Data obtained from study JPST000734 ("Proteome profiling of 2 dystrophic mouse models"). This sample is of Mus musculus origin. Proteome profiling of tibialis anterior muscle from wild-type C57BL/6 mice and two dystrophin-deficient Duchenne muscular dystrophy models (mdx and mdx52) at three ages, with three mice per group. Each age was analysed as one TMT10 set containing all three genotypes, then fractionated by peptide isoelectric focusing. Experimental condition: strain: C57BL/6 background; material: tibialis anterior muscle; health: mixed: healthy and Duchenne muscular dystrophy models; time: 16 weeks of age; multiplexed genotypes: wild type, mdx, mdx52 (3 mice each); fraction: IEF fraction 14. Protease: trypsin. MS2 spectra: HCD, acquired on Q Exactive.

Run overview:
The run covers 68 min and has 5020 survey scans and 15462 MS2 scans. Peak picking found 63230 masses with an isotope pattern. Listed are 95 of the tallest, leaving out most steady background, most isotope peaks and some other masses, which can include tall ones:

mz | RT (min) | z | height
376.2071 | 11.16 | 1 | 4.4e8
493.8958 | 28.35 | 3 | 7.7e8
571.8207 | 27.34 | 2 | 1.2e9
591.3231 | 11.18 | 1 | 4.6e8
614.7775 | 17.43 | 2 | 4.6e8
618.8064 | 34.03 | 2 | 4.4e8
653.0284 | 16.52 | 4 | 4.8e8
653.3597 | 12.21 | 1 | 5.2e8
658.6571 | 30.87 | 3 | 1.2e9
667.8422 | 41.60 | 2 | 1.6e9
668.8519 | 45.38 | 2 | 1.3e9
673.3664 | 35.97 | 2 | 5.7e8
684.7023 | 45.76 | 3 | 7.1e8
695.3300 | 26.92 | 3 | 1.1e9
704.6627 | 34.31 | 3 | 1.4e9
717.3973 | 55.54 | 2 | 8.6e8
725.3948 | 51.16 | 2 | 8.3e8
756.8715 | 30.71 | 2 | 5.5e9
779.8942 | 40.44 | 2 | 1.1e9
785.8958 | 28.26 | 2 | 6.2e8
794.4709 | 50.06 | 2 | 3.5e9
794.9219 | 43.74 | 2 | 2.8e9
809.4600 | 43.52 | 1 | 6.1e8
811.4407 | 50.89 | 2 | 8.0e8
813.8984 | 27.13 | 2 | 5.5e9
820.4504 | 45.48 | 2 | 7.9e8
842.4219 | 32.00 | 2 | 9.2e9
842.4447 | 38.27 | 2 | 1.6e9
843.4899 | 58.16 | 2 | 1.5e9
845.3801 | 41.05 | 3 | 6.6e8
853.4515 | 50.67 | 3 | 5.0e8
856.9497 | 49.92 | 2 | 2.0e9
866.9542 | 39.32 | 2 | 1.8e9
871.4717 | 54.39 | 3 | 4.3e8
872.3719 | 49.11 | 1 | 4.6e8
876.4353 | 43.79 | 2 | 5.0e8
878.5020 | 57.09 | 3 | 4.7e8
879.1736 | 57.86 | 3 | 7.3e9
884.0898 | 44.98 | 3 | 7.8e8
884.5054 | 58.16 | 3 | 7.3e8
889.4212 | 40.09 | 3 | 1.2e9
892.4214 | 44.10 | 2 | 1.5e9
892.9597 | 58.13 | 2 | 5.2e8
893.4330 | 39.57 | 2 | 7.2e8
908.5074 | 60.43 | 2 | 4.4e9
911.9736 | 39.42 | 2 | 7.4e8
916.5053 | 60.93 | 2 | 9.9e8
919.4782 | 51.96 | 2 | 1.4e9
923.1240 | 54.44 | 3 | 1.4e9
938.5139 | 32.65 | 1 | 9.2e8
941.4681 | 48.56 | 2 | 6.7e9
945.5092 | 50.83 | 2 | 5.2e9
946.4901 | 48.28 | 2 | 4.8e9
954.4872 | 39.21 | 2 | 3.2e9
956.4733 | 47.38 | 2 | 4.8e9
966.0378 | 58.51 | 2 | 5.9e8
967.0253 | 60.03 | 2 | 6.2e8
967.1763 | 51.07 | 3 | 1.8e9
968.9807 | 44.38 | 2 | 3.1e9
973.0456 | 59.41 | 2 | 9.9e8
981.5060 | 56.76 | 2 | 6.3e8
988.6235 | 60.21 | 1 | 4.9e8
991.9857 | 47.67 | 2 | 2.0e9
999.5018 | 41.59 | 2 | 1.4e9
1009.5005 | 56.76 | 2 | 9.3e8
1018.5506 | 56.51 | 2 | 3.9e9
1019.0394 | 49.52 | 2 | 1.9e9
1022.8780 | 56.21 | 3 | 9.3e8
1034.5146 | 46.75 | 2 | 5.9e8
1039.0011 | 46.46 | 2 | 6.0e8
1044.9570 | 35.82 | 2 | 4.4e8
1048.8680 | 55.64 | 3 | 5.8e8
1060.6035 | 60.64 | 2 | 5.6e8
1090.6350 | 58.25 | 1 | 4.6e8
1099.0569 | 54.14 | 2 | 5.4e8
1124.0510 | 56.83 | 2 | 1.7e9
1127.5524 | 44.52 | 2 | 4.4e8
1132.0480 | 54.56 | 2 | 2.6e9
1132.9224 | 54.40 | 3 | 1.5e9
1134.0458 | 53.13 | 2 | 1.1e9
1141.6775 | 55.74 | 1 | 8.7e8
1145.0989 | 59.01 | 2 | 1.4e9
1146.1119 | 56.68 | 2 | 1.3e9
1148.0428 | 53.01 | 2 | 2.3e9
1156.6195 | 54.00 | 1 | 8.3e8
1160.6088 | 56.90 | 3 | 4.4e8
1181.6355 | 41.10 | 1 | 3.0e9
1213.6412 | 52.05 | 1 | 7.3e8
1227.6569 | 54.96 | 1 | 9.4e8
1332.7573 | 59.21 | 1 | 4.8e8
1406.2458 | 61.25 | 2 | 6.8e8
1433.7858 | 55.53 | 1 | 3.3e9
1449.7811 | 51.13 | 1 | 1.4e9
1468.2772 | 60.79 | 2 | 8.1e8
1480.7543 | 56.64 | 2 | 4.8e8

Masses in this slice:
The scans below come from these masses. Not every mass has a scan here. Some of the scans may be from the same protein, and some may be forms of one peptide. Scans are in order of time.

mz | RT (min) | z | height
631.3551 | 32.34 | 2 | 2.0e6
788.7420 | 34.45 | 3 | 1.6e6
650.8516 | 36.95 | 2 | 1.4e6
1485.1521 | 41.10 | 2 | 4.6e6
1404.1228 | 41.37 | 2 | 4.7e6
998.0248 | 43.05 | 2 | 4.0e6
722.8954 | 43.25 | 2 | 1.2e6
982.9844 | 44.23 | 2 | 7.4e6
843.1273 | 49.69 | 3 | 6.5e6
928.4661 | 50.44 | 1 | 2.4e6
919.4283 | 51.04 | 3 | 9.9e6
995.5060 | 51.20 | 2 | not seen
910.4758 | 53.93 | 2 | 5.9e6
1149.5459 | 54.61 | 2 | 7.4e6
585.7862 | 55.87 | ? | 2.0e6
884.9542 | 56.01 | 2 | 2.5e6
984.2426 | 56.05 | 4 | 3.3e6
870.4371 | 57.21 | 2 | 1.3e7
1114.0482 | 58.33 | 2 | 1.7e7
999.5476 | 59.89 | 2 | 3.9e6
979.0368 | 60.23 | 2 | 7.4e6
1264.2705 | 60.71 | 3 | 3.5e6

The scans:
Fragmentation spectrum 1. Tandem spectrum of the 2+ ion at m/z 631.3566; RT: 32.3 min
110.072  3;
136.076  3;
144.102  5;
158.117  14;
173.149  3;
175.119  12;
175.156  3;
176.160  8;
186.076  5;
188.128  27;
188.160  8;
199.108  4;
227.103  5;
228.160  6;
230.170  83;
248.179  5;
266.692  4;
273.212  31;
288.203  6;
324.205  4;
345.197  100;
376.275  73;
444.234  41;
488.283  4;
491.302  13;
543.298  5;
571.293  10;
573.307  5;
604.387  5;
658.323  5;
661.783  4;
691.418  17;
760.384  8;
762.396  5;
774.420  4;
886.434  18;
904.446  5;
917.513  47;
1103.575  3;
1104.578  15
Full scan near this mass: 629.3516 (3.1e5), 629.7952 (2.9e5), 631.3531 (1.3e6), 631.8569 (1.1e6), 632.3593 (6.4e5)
Ranked matches:
#1 (tmt)-DPESLDK(tmt) | 98%
Fragment assignments: 199.11 = int(PE-CO), 227.10 = int(PE), 230.17 = whole tag, 345.20 = b1, 376.28 = y1, 491.30 = y2, 543.30 = a3, 571.29 = b3, 604.39 = y3, 658.32 = b4, 691.42 = y4, 886.43 = b6, 917.51 = y6

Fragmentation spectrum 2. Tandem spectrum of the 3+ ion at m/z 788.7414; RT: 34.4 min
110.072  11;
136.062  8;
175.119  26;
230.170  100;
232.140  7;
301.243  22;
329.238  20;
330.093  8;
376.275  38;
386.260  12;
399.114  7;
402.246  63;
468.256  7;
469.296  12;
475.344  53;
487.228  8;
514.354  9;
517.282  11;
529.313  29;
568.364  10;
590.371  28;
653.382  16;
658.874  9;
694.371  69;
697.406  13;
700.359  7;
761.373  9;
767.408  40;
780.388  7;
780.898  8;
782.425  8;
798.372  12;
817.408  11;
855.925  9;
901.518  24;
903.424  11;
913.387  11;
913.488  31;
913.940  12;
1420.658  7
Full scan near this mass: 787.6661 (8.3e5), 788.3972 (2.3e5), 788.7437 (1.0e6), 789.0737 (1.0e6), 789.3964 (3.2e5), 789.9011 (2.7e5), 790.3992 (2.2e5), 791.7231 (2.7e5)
Ranked matches:
#1 (tmt)-VGM(ox)VETN(deam)SQDRPVDDVK(tmt) | 95%
Fragment assignments: 230.17 = whole tag, 301.24 = a1, 329.24 = b1, 376.28 = y1, 386.26 = b2, 468.26 = int(DRPV), 469.30 = b3-CH4SO, 475.34 = y2, 487.23 = int(SQDR), 529.31 = y7 2+, 568.36 = b4-CH4SO, 590.37 = y3, 694.37 = y10 2+, 697.41 = b5-CH4SO, 767.41 = prec-CH4SO 3+, 901.52 = y6, 913.49 = b7-CH4SO

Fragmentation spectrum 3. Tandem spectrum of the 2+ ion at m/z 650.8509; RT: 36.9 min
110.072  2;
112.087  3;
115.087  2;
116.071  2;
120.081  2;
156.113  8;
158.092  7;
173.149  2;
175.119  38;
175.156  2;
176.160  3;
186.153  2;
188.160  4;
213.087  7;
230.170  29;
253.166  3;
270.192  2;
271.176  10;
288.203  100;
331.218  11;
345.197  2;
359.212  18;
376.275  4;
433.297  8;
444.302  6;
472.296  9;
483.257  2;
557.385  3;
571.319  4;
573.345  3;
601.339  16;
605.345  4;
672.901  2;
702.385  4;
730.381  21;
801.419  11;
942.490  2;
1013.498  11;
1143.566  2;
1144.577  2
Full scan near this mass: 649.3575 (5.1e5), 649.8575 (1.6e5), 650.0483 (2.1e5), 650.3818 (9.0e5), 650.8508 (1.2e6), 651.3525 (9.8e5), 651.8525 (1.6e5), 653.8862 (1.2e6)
Ranked matches:
#1 (tmt)-ELEEAPDIR | 99%
Fragment assignments: 112.09 = Imm-R-NH3, 158.09 = y1-NH3, 175.12 = y1, 213.09 = int(PD), 230.17 = whole tag, 270.19 = y2-H2O, 271.18 = y2-NH3, 288.20 = y2, 331.22 = a1, 359.21 = b1, 444.30 = a2, 472.30 = b2, 483.26 = y4-NH3, 571.32 = y5, 573.35 = a3, 601.34 = b3, 702.39 = a4, 730.38 = b4, 801.42 = b5, 942.49 = y8, 1013.50 = b7

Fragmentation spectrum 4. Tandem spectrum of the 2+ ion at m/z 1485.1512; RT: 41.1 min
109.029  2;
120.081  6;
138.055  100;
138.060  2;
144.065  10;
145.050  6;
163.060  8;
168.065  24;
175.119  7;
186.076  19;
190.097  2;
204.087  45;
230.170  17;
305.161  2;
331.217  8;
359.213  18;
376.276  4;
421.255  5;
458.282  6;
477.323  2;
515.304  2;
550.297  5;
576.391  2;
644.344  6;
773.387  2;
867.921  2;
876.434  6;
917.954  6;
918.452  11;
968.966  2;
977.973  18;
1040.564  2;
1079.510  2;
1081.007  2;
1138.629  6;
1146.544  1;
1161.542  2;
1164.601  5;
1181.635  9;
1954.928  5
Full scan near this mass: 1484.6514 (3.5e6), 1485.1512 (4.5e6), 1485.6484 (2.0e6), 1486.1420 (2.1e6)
Ranked matches:
#1 (tmt)-EVGEEN(HexNAc2Hex5)VSEEVFR selected as M+1 | 90%
Fragment assignments: 120.08 = Imm-F, 138.06 = oxonium HexNAc fragment, 144.07 = oxonium HexNAc fragment, 168.07 = oxonium HexNAc-2H2O, 175.12 = y1, 186.08 = oxonium HexNAc-H2O, 204.09 = oxonium HexNAc, 230.17 = whole tag, 305.16 = y2-NH3, 331.22 = a1, 359.21 = b1, 421.26 = y3, 458.28 = b2, 515.30 = b3, 550.30 = y4, 644.34 = b4, 773.39 = b5, 876.43 = Y0 2+, 977.97 = Y1 2+, 1079.51 = Y2 2+, 1954.93 = Y1

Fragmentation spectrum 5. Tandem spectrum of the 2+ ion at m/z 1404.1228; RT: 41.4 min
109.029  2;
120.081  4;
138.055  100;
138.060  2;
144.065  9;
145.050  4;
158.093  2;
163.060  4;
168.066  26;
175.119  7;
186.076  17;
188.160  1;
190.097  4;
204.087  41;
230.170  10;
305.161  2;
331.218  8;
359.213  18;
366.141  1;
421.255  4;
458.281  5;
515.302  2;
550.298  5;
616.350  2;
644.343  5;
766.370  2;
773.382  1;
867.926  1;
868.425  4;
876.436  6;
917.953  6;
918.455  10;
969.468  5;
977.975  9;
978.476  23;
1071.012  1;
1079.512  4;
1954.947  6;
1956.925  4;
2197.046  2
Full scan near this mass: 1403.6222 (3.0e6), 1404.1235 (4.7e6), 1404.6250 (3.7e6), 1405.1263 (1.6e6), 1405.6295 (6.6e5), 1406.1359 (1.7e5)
Ranked matches:
#1 (tmt)-EVGEEN(HexNAc2Hex4)VSEEVFR selected as M+1 | 90%
Fragment assignments: 120.08 = Imm-F, 138.06 = oxonium HexNAc fragment, 144.07 = oxonium HexNAc fragment, 158.09 = y1-NH3, 168.07 = oxonium HexNAc-2H2O, 175.12 = y1, 186.08 = oxonium HexNAc-H2O, 204.09 = oxonium HexNAc, 230.17 = whole tag, 305.16 = y2-NH3, 331.22 = a1, 359.21 = b1, 366.14 = oxonium HexHexNAc, 421.26 = y3, 458.28 = b2, 515.30 = b3, 550.30 = y4, 616.35 = a4, 644.34 = b4, 766.37 = y6, 773.38 = b5, 876.44 = Y0 2+, 969.47 = b7-NH3, 977.98 = Y1 2+, 978.48 = Y1 2+ isotope, 1079.51 = Y2 2+, 1954.95 = Y1

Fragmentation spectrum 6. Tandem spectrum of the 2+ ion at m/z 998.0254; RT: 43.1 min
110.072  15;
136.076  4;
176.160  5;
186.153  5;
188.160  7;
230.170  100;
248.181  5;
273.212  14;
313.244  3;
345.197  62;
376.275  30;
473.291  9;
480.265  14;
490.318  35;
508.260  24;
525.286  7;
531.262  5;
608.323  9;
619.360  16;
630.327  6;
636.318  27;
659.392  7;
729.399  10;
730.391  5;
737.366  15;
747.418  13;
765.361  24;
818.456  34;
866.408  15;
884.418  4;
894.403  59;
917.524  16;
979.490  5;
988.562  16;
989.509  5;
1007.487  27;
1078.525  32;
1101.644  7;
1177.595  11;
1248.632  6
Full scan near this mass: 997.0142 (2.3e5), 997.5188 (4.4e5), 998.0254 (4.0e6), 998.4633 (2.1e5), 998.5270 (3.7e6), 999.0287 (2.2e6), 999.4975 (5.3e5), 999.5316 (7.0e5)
Ranked matches:
#1 (tmt)-DYQEEIAVAQENK(tmt) | 99%
Fragment assignments: 136.08 = Imm-Y, 230.17 = whole tag, 345.20 = b1, 376.28 = y1, 473.29 = y2-NH3, 480.27 = a2, 490.32 = y2, 508.26 = b2, 608.32 = a3, 619.36 = y3, 636.32 = b3, 730.39 = y4-NH3, 737.37 = a4, 747.42 = y4, 765.36 = b4, 818.46 = y5, 866.41 = a5, 894.40 = b5, 917.52 = y6, 979.49 = a6, 988.56 = y7, 989.51 = prec-NH3 2+, 1007.49 = b6, 1078.53 = b7, 1101.64 = y8, 1177.60 = b8, 1248.63 = b9

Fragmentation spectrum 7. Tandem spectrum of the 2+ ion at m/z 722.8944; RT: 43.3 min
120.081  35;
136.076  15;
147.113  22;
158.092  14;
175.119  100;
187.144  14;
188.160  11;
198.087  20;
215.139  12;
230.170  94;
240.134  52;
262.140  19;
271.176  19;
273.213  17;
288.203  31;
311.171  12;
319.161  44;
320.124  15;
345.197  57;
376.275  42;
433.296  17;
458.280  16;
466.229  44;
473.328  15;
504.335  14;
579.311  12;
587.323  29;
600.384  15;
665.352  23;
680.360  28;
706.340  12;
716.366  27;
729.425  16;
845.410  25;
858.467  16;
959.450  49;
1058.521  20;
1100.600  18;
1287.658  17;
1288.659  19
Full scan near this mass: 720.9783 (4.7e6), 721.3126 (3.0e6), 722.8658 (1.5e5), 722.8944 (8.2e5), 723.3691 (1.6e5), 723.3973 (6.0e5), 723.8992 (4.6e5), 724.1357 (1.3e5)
Ranked matches:
#1 (tmt)-DLEEENVVLR | 99%
Fragment assignments: 158.09 = y1-NH3, 175.12 = y1, 230.17 = whole tag, 271.18 = y2-NH3, 288.20 = y2, 345.20 = b1, 458.28 = b2, 587.32 = b3, 600.38 = y5, 716.37 = b4, 729.43 = y6, 845.41 = b5, 858.47 = y7, 959.45 = b6, 1058.52 = b7, 1100.60 = y9

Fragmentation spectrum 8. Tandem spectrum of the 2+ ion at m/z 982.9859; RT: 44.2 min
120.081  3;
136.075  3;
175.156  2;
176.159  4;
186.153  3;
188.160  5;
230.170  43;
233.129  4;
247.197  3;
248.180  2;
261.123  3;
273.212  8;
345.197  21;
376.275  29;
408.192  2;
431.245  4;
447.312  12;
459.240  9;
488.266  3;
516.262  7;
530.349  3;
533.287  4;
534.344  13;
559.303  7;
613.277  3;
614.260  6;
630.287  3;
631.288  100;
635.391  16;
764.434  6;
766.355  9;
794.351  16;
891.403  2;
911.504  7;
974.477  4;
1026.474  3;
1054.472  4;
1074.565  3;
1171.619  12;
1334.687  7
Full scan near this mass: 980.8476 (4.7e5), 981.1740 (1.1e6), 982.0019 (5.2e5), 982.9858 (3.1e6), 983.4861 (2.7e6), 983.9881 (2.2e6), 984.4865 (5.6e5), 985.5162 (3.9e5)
Ranked matches:
#1 (tmt)-DNGDYPYFETSAK(tmt) | 99%
Fragment assignments: 120.08 = Imm-F, 136.08 = Imm-Y, 230.17 = whole tag, 233.13 = int(YP-CO), 261.12 = int(YP), 345.20 = b1, 376.28 = y1, 408.19 = int(PYF), 431.25 = a2, 447.31 = y2, 459.24 = b2, 488.27 = a3, 516.26 = b3, 534.34 = y3, 613.28 = b4-H2O, 614.26 = b4-NH3, 631.29 = b4, 635.39 = y4, 764.43 = y5, 766.36 = a5, 794.35 = b5, 891.40 = b6, 911.50 = y6, 974.48 = prec-NH3 2+, 1026.47 = a7, 1054.47 = b7, 1074.57 = y7, 1171.62 = y8, 1334.69 = y9

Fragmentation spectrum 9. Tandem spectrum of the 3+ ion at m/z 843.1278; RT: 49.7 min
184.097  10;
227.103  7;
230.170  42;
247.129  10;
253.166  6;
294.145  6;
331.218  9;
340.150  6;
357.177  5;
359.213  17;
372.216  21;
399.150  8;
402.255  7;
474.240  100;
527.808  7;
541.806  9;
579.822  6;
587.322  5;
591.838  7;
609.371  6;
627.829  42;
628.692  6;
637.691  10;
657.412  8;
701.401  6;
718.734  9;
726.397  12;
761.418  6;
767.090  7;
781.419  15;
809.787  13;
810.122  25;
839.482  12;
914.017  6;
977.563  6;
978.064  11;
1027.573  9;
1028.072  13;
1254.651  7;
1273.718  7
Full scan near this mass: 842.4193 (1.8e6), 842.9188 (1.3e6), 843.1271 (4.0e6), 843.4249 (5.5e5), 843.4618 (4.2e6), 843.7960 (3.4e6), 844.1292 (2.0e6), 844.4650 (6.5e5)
Ranked matches:
#1 (tmt)-EDLRLPEGDLGK(succ)EIEQK(tmt) | 25%
#2 something else | 75%
Fragment assignments: 227.10 = int(PE), 230.17 = whole tag, 331.22 = a1, 359.21 = b1, 372.22 = b4 2+, 399.15 = int(PEGD), 474.24 = b2, 541.81 = b7 2+, 587.32 = b3, 627.83 = b9 2+, 726.40 = b4-NH3, 839.48 = b5-NH3, 1027.57 = y15 2+, 1028.07 = y15 2+ isotope, 1254.65 = b9, 1273.72 = y8

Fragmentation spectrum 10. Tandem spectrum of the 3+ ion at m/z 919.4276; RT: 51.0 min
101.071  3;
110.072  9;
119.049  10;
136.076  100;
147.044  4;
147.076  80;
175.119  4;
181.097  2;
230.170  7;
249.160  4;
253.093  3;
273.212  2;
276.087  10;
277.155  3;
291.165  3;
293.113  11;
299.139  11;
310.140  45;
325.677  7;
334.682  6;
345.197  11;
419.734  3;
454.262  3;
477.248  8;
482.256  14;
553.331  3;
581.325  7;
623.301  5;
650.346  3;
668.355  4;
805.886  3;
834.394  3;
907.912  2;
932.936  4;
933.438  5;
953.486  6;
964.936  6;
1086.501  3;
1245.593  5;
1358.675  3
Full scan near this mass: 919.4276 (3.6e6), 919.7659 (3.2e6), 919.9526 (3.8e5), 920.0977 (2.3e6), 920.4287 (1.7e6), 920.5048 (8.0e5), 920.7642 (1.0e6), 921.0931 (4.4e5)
Ranked matches:
#1 (tmt)-DHVSLGDYEIHDGM(ox)NLELYYQ | 99%
Fragment assignments: 101.07 = Imm-Q, 110.07 = Imm-H, 136.08 = Imm-Y, 147.08 = y1, 230.17 = whole tag, 249.16 = int(LY-CO), 253.09 = int(HD), 277.16 = int(LY), 291.17 = b3 2+, 293.11 = y2-NH3, 310.14 = y2, 325.68 = b4-H2O 2+, 334.68 = b4 2+, 345.20 = b1, 419.73 = b6 2+, 454.26 = a2, 477.25 = b7 2+, 482.26 = b2, 553.33 = a3, 581.33 = b3, 623.30 = b9 2+, 650.35 = b4-H2O, 668.36 = b4, 805.89 = b12 2+, 834.39 = b13 2+, 907.91 = b14 2+, 953.49 = b7, 964.94 = b15 2+, 1245.59 = b9, 1358.68 = b10

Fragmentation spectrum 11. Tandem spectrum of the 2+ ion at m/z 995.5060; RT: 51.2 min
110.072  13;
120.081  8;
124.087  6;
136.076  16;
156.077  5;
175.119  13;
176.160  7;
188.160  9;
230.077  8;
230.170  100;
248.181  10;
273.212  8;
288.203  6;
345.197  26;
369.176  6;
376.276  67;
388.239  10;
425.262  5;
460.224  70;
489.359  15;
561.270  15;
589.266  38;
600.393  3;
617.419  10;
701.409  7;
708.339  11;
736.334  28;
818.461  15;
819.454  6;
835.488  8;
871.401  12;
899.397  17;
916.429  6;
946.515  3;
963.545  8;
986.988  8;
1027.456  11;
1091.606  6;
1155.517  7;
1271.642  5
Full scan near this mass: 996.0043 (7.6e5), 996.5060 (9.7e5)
Ranked matches:
#1 (tmt)-DDEFYQQW(diox)QLK(tmt) | 90%
Fragment assignments: 120.08 = Imm-F, 136.08 = Imm-Y, 230.17 = whole tag, 345.20 = b1, 376.28 = y1, 460.22 = b2, 489.36 = y2, 561.27 = a3, 589.27 = b3, 600.39 = y3-NH3, 617.42 = y3, 708.34 = a4, 736.33 = b4, 818.46 = y4-NH3, 835.49 = y4, 871.40 = a5, 899.40 = b5, 946.52 = y5-NH3, 963.55 = y5, 986.99 = prec-NH3 2+, 1027.46 = b6, 1091.61 = y6, 1155.52 = b7

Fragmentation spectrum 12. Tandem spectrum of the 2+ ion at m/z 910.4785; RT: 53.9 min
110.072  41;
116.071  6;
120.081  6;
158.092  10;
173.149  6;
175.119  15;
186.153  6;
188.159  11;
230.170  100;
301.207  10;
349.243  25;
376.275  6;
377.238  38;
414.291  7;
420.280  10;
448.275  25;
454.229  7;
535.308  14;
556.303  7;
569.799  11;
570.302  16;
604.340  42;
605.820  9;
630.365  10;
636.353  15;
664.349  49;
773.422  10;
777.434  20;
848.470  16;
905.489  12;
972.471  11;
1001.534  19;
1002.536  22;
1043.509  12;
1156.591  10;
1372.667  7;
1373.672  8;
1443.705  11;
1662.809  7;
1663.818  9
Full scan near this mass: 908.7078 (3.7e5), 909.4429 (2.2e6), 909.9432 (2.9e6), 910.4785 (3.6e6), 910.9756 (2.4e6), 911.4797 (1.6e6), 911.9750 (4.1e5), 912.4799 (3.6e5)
Ranked matches:
#1 (tmt)-FASEIAGVD(-h2o)DLGTTGR | 45%
#2 (tmt)-FASEIAGVDD(-h2o)LGTTGR | 45%
The doubt is over which residue is modified.
Fragment assignments for the leading candidate: 120.08 = Imm-F, 158.09 = y1-NH3, 175.12 = y1, 230.17 = whole tag, 349.24 = a1, 377.24 = b1, 420.28 = a2, 448.28 = b2, 535.31 = b3, 569.80 = y12-H2O 2+, 604.34 = y6, 636.35 = a4, 664.35 = b4, 777.43 = b5, 848.47 = b6, 905.49 = b7, 972.47 = y10, 1043.51 = y11, 1156.59 = y12, 1372.67 = y14, 1373.67 = y14 isotope, 1443.71 = y15

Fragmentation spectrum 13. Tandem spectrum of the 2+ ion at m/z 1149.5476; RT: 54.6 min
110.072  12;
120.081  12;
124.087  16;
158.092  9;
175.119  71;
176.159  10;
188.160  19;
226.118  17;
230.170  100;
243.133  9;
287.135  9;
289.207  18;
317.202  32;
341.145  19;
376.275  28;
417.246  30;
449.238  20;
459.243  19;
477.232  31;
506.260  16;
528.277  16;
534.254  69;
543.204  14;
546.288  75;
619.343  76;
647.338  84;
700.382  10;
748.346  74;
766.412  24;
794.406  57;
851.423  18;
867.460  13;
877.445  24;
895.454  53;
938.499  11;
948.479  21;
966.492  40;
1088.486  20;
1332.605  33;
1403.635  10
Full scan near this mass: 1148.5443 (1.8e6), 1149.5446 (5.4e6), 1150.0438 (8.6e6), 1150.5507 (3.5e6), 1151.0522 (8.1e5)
Ranked matches:
#1 (tmt)-SC(cam)GLFTAPFPQDSDELER | 99%
Fragment assignments: 120.08 = Imm-F, 158.09 = y1-NH3, 175.12 = y1, 226.12 = int(PQ), 230.17 = whole tag, 243.13 = int(EL), 287.14 = y2-NH3, 289.21 = a1, 317.20 = b1, 341.15 = int(PQD), 417.25 = y3, 449.24 = a2, 477.23 = b2, 506.26 = a3, 528.28 = y4-H2O, 534.25 = b3, 543.20 = int(PQDSD), 546.29 = y4, 619.34 = a4, 647.34 = b4, 748.35 = y6, 766.41 = a5, 794.41 = b5, 867.46 = a6, 877.45 = b6-H2O, 895.45 = b6, 938.50 = a7, 948.48 = b7-H2O, 966.49 = b7, 1088.49 = y9, 1332.61 = y11, 1403.64 = y12

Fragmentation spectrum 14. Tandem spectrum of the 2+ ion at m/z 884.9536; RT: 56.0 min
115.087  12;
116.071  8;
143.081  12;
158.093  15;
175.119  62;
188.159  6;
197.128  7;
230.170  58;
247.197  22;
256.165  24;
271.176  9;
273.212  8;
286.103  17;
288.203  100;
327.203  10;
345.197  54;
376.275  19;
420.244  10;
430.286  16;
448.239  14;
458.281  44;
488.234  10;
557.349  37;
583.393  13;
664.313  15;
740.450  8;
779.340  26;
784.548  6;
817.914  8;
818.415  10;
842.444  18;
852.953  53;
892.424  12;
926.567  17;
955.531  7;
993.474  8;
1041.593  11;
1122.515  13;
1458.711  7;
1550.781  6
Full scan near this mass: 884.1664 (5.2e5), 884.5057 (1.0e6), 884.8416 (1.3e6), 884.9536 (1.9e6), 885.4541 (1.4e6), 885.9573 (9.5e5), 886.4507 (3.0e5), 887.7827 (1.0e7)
Ranked matches:
#1 (tmt)-W(diox)TDDLTELM(ox)LVR | 85%
#2 something else | 15%
Fragment assignments: 158.09 = y1-NH3, 175.12 = y1, 230.17 = whole tag, 420.24 = a1, 448.24 = b1, 583.39 = y5-CH4SO, 664.31 = b3, 779.34 = b4, 852.95 = prec-CH4SO 2+, 892.42 = b5, 926.57 = y8-CH4SO, 993.47 = b6, 1041.59 = y9-CH4SO, 1122.52 = b7

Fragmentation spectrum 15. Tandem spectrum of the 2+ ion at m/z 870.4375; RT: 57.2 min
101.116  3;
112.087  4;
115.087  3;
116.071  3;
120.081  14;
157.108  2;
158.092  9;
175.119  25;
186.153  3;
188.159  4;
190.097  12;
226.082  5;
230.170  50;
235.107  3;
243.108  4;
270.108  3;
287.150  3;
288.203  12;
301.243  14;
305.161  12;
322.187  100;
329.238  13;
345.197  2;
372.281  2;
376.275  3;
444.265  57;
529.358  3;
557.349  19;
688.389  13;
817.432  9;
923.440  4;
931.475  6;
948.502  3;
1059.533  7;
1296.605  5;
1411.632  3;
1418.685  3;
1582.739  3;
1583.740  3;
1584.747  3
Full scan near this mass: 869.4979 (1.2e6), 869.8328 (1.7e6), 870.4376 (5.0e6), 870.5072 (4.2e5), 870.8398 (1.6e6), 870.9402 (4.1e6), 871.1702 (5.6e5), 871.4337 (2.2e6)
Ranked matches:
#1 (tmt)-VDIMENQIMDFR | 99%
Fragment assignments: 112.09 = Imm-R-NH3, 120.08 = Imm-F, 157.11 = y1-H2O, 158.09 = y1-NH3, 175.12 = y1, 230.17 = whole tag, 243.11 = int(NQ), 301.24 = a1, 305.16 = y2-NH3, 322.19 = y2, 329.24 = b1, 444.27 = b2, 529.36 = a3, 557.35 = b3, 688.39 = b4, 817.43 = b5, 923.44 = y7, 931.48 = b6, 1059.53 = b7, 1296.61 = y10, 1411.63 = y11, 1418.69 = b10

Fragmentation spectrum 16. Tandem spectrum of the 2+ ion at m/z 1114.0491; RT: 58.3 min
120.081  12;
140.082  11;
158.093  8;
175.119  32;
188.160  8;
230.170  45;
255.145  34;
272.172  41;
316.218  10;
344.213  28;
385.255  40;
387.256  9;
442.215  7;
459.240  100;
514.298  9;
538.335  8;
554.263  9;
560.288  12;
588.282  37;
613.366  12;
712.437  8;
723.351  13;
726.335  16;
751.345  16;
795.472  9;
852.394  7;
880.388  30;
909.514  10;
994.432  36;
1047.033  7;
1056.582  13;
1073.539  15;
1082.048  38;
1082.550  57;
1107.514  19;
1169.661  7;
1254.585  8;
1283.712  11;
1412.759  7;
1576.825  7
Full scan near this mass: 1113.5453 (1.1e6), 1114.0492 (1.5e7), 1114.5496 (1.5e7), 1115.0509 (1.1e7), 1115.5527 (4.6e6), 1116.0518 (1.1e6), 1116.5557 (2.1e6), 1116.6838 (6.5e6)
Ranked matches:
#1 (tmt)-NDEYENLFNM(ox)VVEIPR | 99%
Fragment assignments: 120.08 = Imm-F, 158.09 = y1-NH3, 175.12 = y1, 230.17 = whole tag, 255.15 = y2-NH3, 272.17 = y2, 316.22 = a1, 344.21 = b1, 385.26 = y3, 442.22 = b2-NH3, 459.24 = b2, 514.30 = y4, 560.29 = a3, 588.28 = b3, 613.37 = y5, 712.44 = y6, 723.35 = a4, 751.35 = b4, 795.47 = y7-CH4SO, 852.39 = a5, 880.39 = b5, 909.51 = y8-CH4SO, 994.43 = b6, 1056.58 = y9-CH4SO, 1082.05 = prec-CH4SO 2+, 1082.55 = prec-CH4SO 2+ isotope, 1107.51 = b7, 1169.66 = y10-CH4SO, 1254.59 = b8, 1283.71 = y11-CH4SO, 1412.76 = y12-CH4SO

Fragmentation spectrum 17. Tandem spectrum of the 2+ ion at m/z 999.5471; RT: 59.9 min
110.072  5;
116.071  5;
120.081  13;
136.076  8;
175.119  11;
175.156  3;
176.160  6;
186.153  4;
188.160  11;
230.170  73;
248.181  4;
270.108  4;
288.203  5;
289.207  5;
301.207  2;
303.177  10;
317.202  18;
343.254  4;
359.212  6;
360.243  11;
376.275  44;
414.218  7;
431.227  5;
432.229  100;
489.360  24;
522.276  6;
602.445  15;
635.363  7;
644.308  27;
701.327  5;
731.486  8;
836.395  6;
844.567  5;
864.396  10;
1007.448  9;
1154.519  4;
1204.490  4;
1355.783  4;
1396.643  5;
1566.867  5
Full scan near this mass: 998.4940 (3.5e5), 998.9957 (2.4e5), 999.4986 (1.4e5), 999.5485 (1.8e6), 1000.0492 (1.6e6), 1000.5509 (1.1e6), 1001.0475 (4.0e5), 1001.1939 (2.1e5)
Ranked matches:
#1 (tmt)-SDPDGYE(me)FLEILK(tmt) | 90%
Fragment assignments: 120.08 = Imm-F, 136.08 = Imm-Y, 230.17 = whole tag, 270.11 = int(PDG), 289.21 = a1, 317.20 = b1, 376.28 = y1, 414.22 = b2-H2O, 432.23 = b2, 489.36 = y2, 602.45 = y3, 644.31 = b4, 701.33 = b5, 731.49 = y4, 836.40 = a6, 844.57 = y5, 864.40 = b6, 1007.45 = b7, 1154.52 = b8, 1396.64 = b10, 1566.87 = y11

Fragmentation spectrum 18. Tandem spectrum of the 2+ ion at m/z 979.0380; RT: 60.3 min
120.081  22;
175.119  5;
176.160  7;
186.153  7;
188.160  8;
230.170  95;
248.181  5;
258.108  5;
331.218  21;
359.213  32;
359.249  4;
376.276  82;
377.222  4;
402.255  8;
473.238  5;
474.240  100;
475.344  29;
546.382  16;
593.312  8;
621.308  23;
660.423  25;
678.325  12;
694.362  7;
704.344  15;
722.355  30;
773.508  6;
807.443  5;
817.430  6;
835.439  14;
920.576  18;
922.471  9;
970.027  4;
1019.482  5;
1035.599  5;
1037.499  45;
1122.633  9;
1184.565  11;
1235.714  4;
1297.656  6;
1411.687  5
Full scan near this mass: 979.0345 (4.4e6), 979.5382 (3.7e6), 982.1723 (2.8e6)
Ranked matches:
#1 (tmt)-EDFTLSDFINAVK(tmt) | 99%
Fragment assignments: 120.08 = Imm-F, 230.17 = whole tag, 331.22 = a1, 359.21 = b1, 359.25 = y1-NH3, 376.28 = y1, 474.24 = b2, 475.34 = y2, 546.38 = y3, 593.31 = a3, 621.31 = b3, 660.42 = y4, 694.36 = a4, 704.34 = b4-H2O, 722.36 = b4, 773.51 = y5, 807.44 = a5, 817.43 = b5-H2O, 835.44 = b5, 920.58 = y6, 922.47 = b6, 970.03 = prec-H2O 2+, 1019.48 = b7-H2O, 1035.60 = y7, 1037.50 = b7, 1122.63 = y8, 1184.57 = b8, 1235.71 = y9, 1297.66 = b9, 1411.69 = b10

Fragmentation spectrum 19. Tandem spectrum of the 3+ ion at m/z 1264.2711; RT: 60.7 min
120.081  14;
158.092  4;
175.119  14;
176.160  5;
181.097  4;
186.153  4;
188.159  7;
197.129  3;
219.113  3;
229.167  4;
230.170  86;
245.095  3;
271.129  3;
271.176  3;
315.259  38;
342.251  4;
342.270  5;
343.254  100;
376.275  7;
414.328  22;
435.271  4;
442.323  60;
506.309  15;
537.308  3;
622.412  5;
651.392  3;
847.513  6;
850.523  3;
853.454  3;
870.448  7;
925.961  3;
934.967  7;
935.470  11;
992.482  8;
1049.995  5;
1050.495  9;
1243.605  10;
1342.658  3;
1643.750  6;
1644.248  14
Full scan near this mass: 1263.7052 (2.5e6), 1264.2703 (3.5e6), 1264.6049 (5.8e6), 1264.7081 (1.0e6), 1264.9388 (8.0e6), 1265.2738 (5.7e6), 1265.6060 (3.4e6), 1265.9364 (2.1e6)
Ranked matches:
#1 (tmt)-LVPM(ox)VEEFC(cam)NLDDDELRESC(cam)LQAFEAFLR | 90%
Fragment assignments: 120.08 = Imm-F, 158.09 = y1-NH3, 175.12 = y1, 197.13 = int(VP), 219.11 = int(AF), 230.17 = whole tag, 245.10 = int(PM(ox)), 271.18 = y2-NH3, 315.26 = a1, 343.25 = b1, 414.33 = a2, 435.27 = y3, 442.32 = b2, 506.31 = y4, 622.41 = b4-CH4SO, 850.52 = b6-CH4SO, 853.45 = y7, 870.45 = y14 2+, 925.96 = y15-H2O 2+, 934.97 = y15 2+, 935.47 = y15 2+ isotope, 992.48 = y16 2+, 1050.00 = y17 2+, 1050.50 = y17 2+ isotope

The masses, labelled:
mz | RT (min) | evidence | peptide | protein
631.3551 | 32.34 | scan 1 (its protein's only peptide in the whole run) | (tmt)-DPESLDK(tmt) | Map4 (rests on one peptide)
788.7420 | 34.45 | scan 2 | (tmt)-VGM(ox)VETN(deam)SQDRPVDDVK(tmt) | Ppil1
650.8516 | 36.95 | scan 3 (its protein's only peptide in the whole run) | (tmt)-ELEEAPDIR | Ctdp1 (rests on one peptide)
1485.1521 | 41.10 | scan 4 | (tmt)-EVGEEN(HexNAc2Hex5)VSEEVFR selected as M+1 | Hrc
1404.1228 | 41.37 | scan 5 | (tmt)-EVGEEN(HexNAc2Hex4)VSEEVFR selected as M+1 | Hrc
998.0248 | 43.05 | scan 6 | (tmt)-DYQEEIAVAQENK(tmt) | Syne1
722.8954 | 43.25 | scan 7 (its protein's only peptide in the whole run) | (tmt)-DLEEENVVLR | Trak1 (rests on one peptide)
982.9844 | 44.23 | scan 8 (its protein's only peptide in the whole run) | (tmt)-DNGDYPYFETSAK(tmt) | Rab9a (rests on one peptide)
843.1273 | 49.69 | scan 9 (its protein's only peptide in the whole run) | (tmt)-EDLRLPEGDLGK(succ)EIEQK(tmt) (only a guess) | Eif5a, if the peptide is right (rests on one peptide)
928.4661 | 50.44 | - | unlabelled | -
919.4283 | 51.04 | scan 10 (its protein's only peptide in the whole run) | (tmt)-DHVSLGDYEIHDGM(ox)NLELYYQ | Ubl5 (rests on one peptide)
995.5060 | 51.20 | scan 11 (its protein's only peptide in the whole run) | (tmt)-DDEFYQQW(diox)QLK(tmt) | Fto (rests on one peptide)
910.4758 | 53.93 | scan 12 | (tmt)-FASEIAGVD(-h2o)DLGTTGR (site uncertain) | Ndufs1
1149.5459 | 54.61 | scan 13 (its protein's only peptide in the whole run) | (tmt)-SC(cam)GLFTAPFPQDSDELER | Hectd1 (rests on one peptide)
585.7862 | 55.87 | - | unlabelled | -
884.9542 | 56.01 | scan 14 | (tmt)-W(diox)TDDLTELM(ox)LVR | Syne1
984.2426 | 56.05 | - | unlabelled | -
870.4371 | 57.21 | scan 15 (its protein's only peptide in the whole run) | (tmt)-VDIMENQIMDFR | Gstm5 (rests on one peptide)
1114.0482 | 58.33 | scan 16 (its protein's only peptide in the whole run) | (tmt)-NDEYENLFNM(ox)VVEIPR | Ppa2 (rests on one peptide)
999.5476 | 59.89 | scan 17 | (tmt)-SDPDGYE(me)FLEILK(tmt) | Casq2
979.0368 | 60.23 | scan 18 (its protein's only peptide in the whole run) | (tmt)-EDFTLSDFINAVK(tmt) | Uba6 (rests on one peptide)
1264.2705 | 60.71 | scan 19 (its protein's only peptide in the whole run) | (tmt)-LVPM(ox)VEEFC(cam)NLDDDELRESC(cam)LQAFEAFLR | Cand2 (rests on one peptide)

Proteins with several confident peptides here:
- Scans 6 and 14: 2 peptides of Nesprin-1 (Syne1, Q6ZWR6). These scans cover residues 7727-7738 and 7824-7836 of its 8799 residues.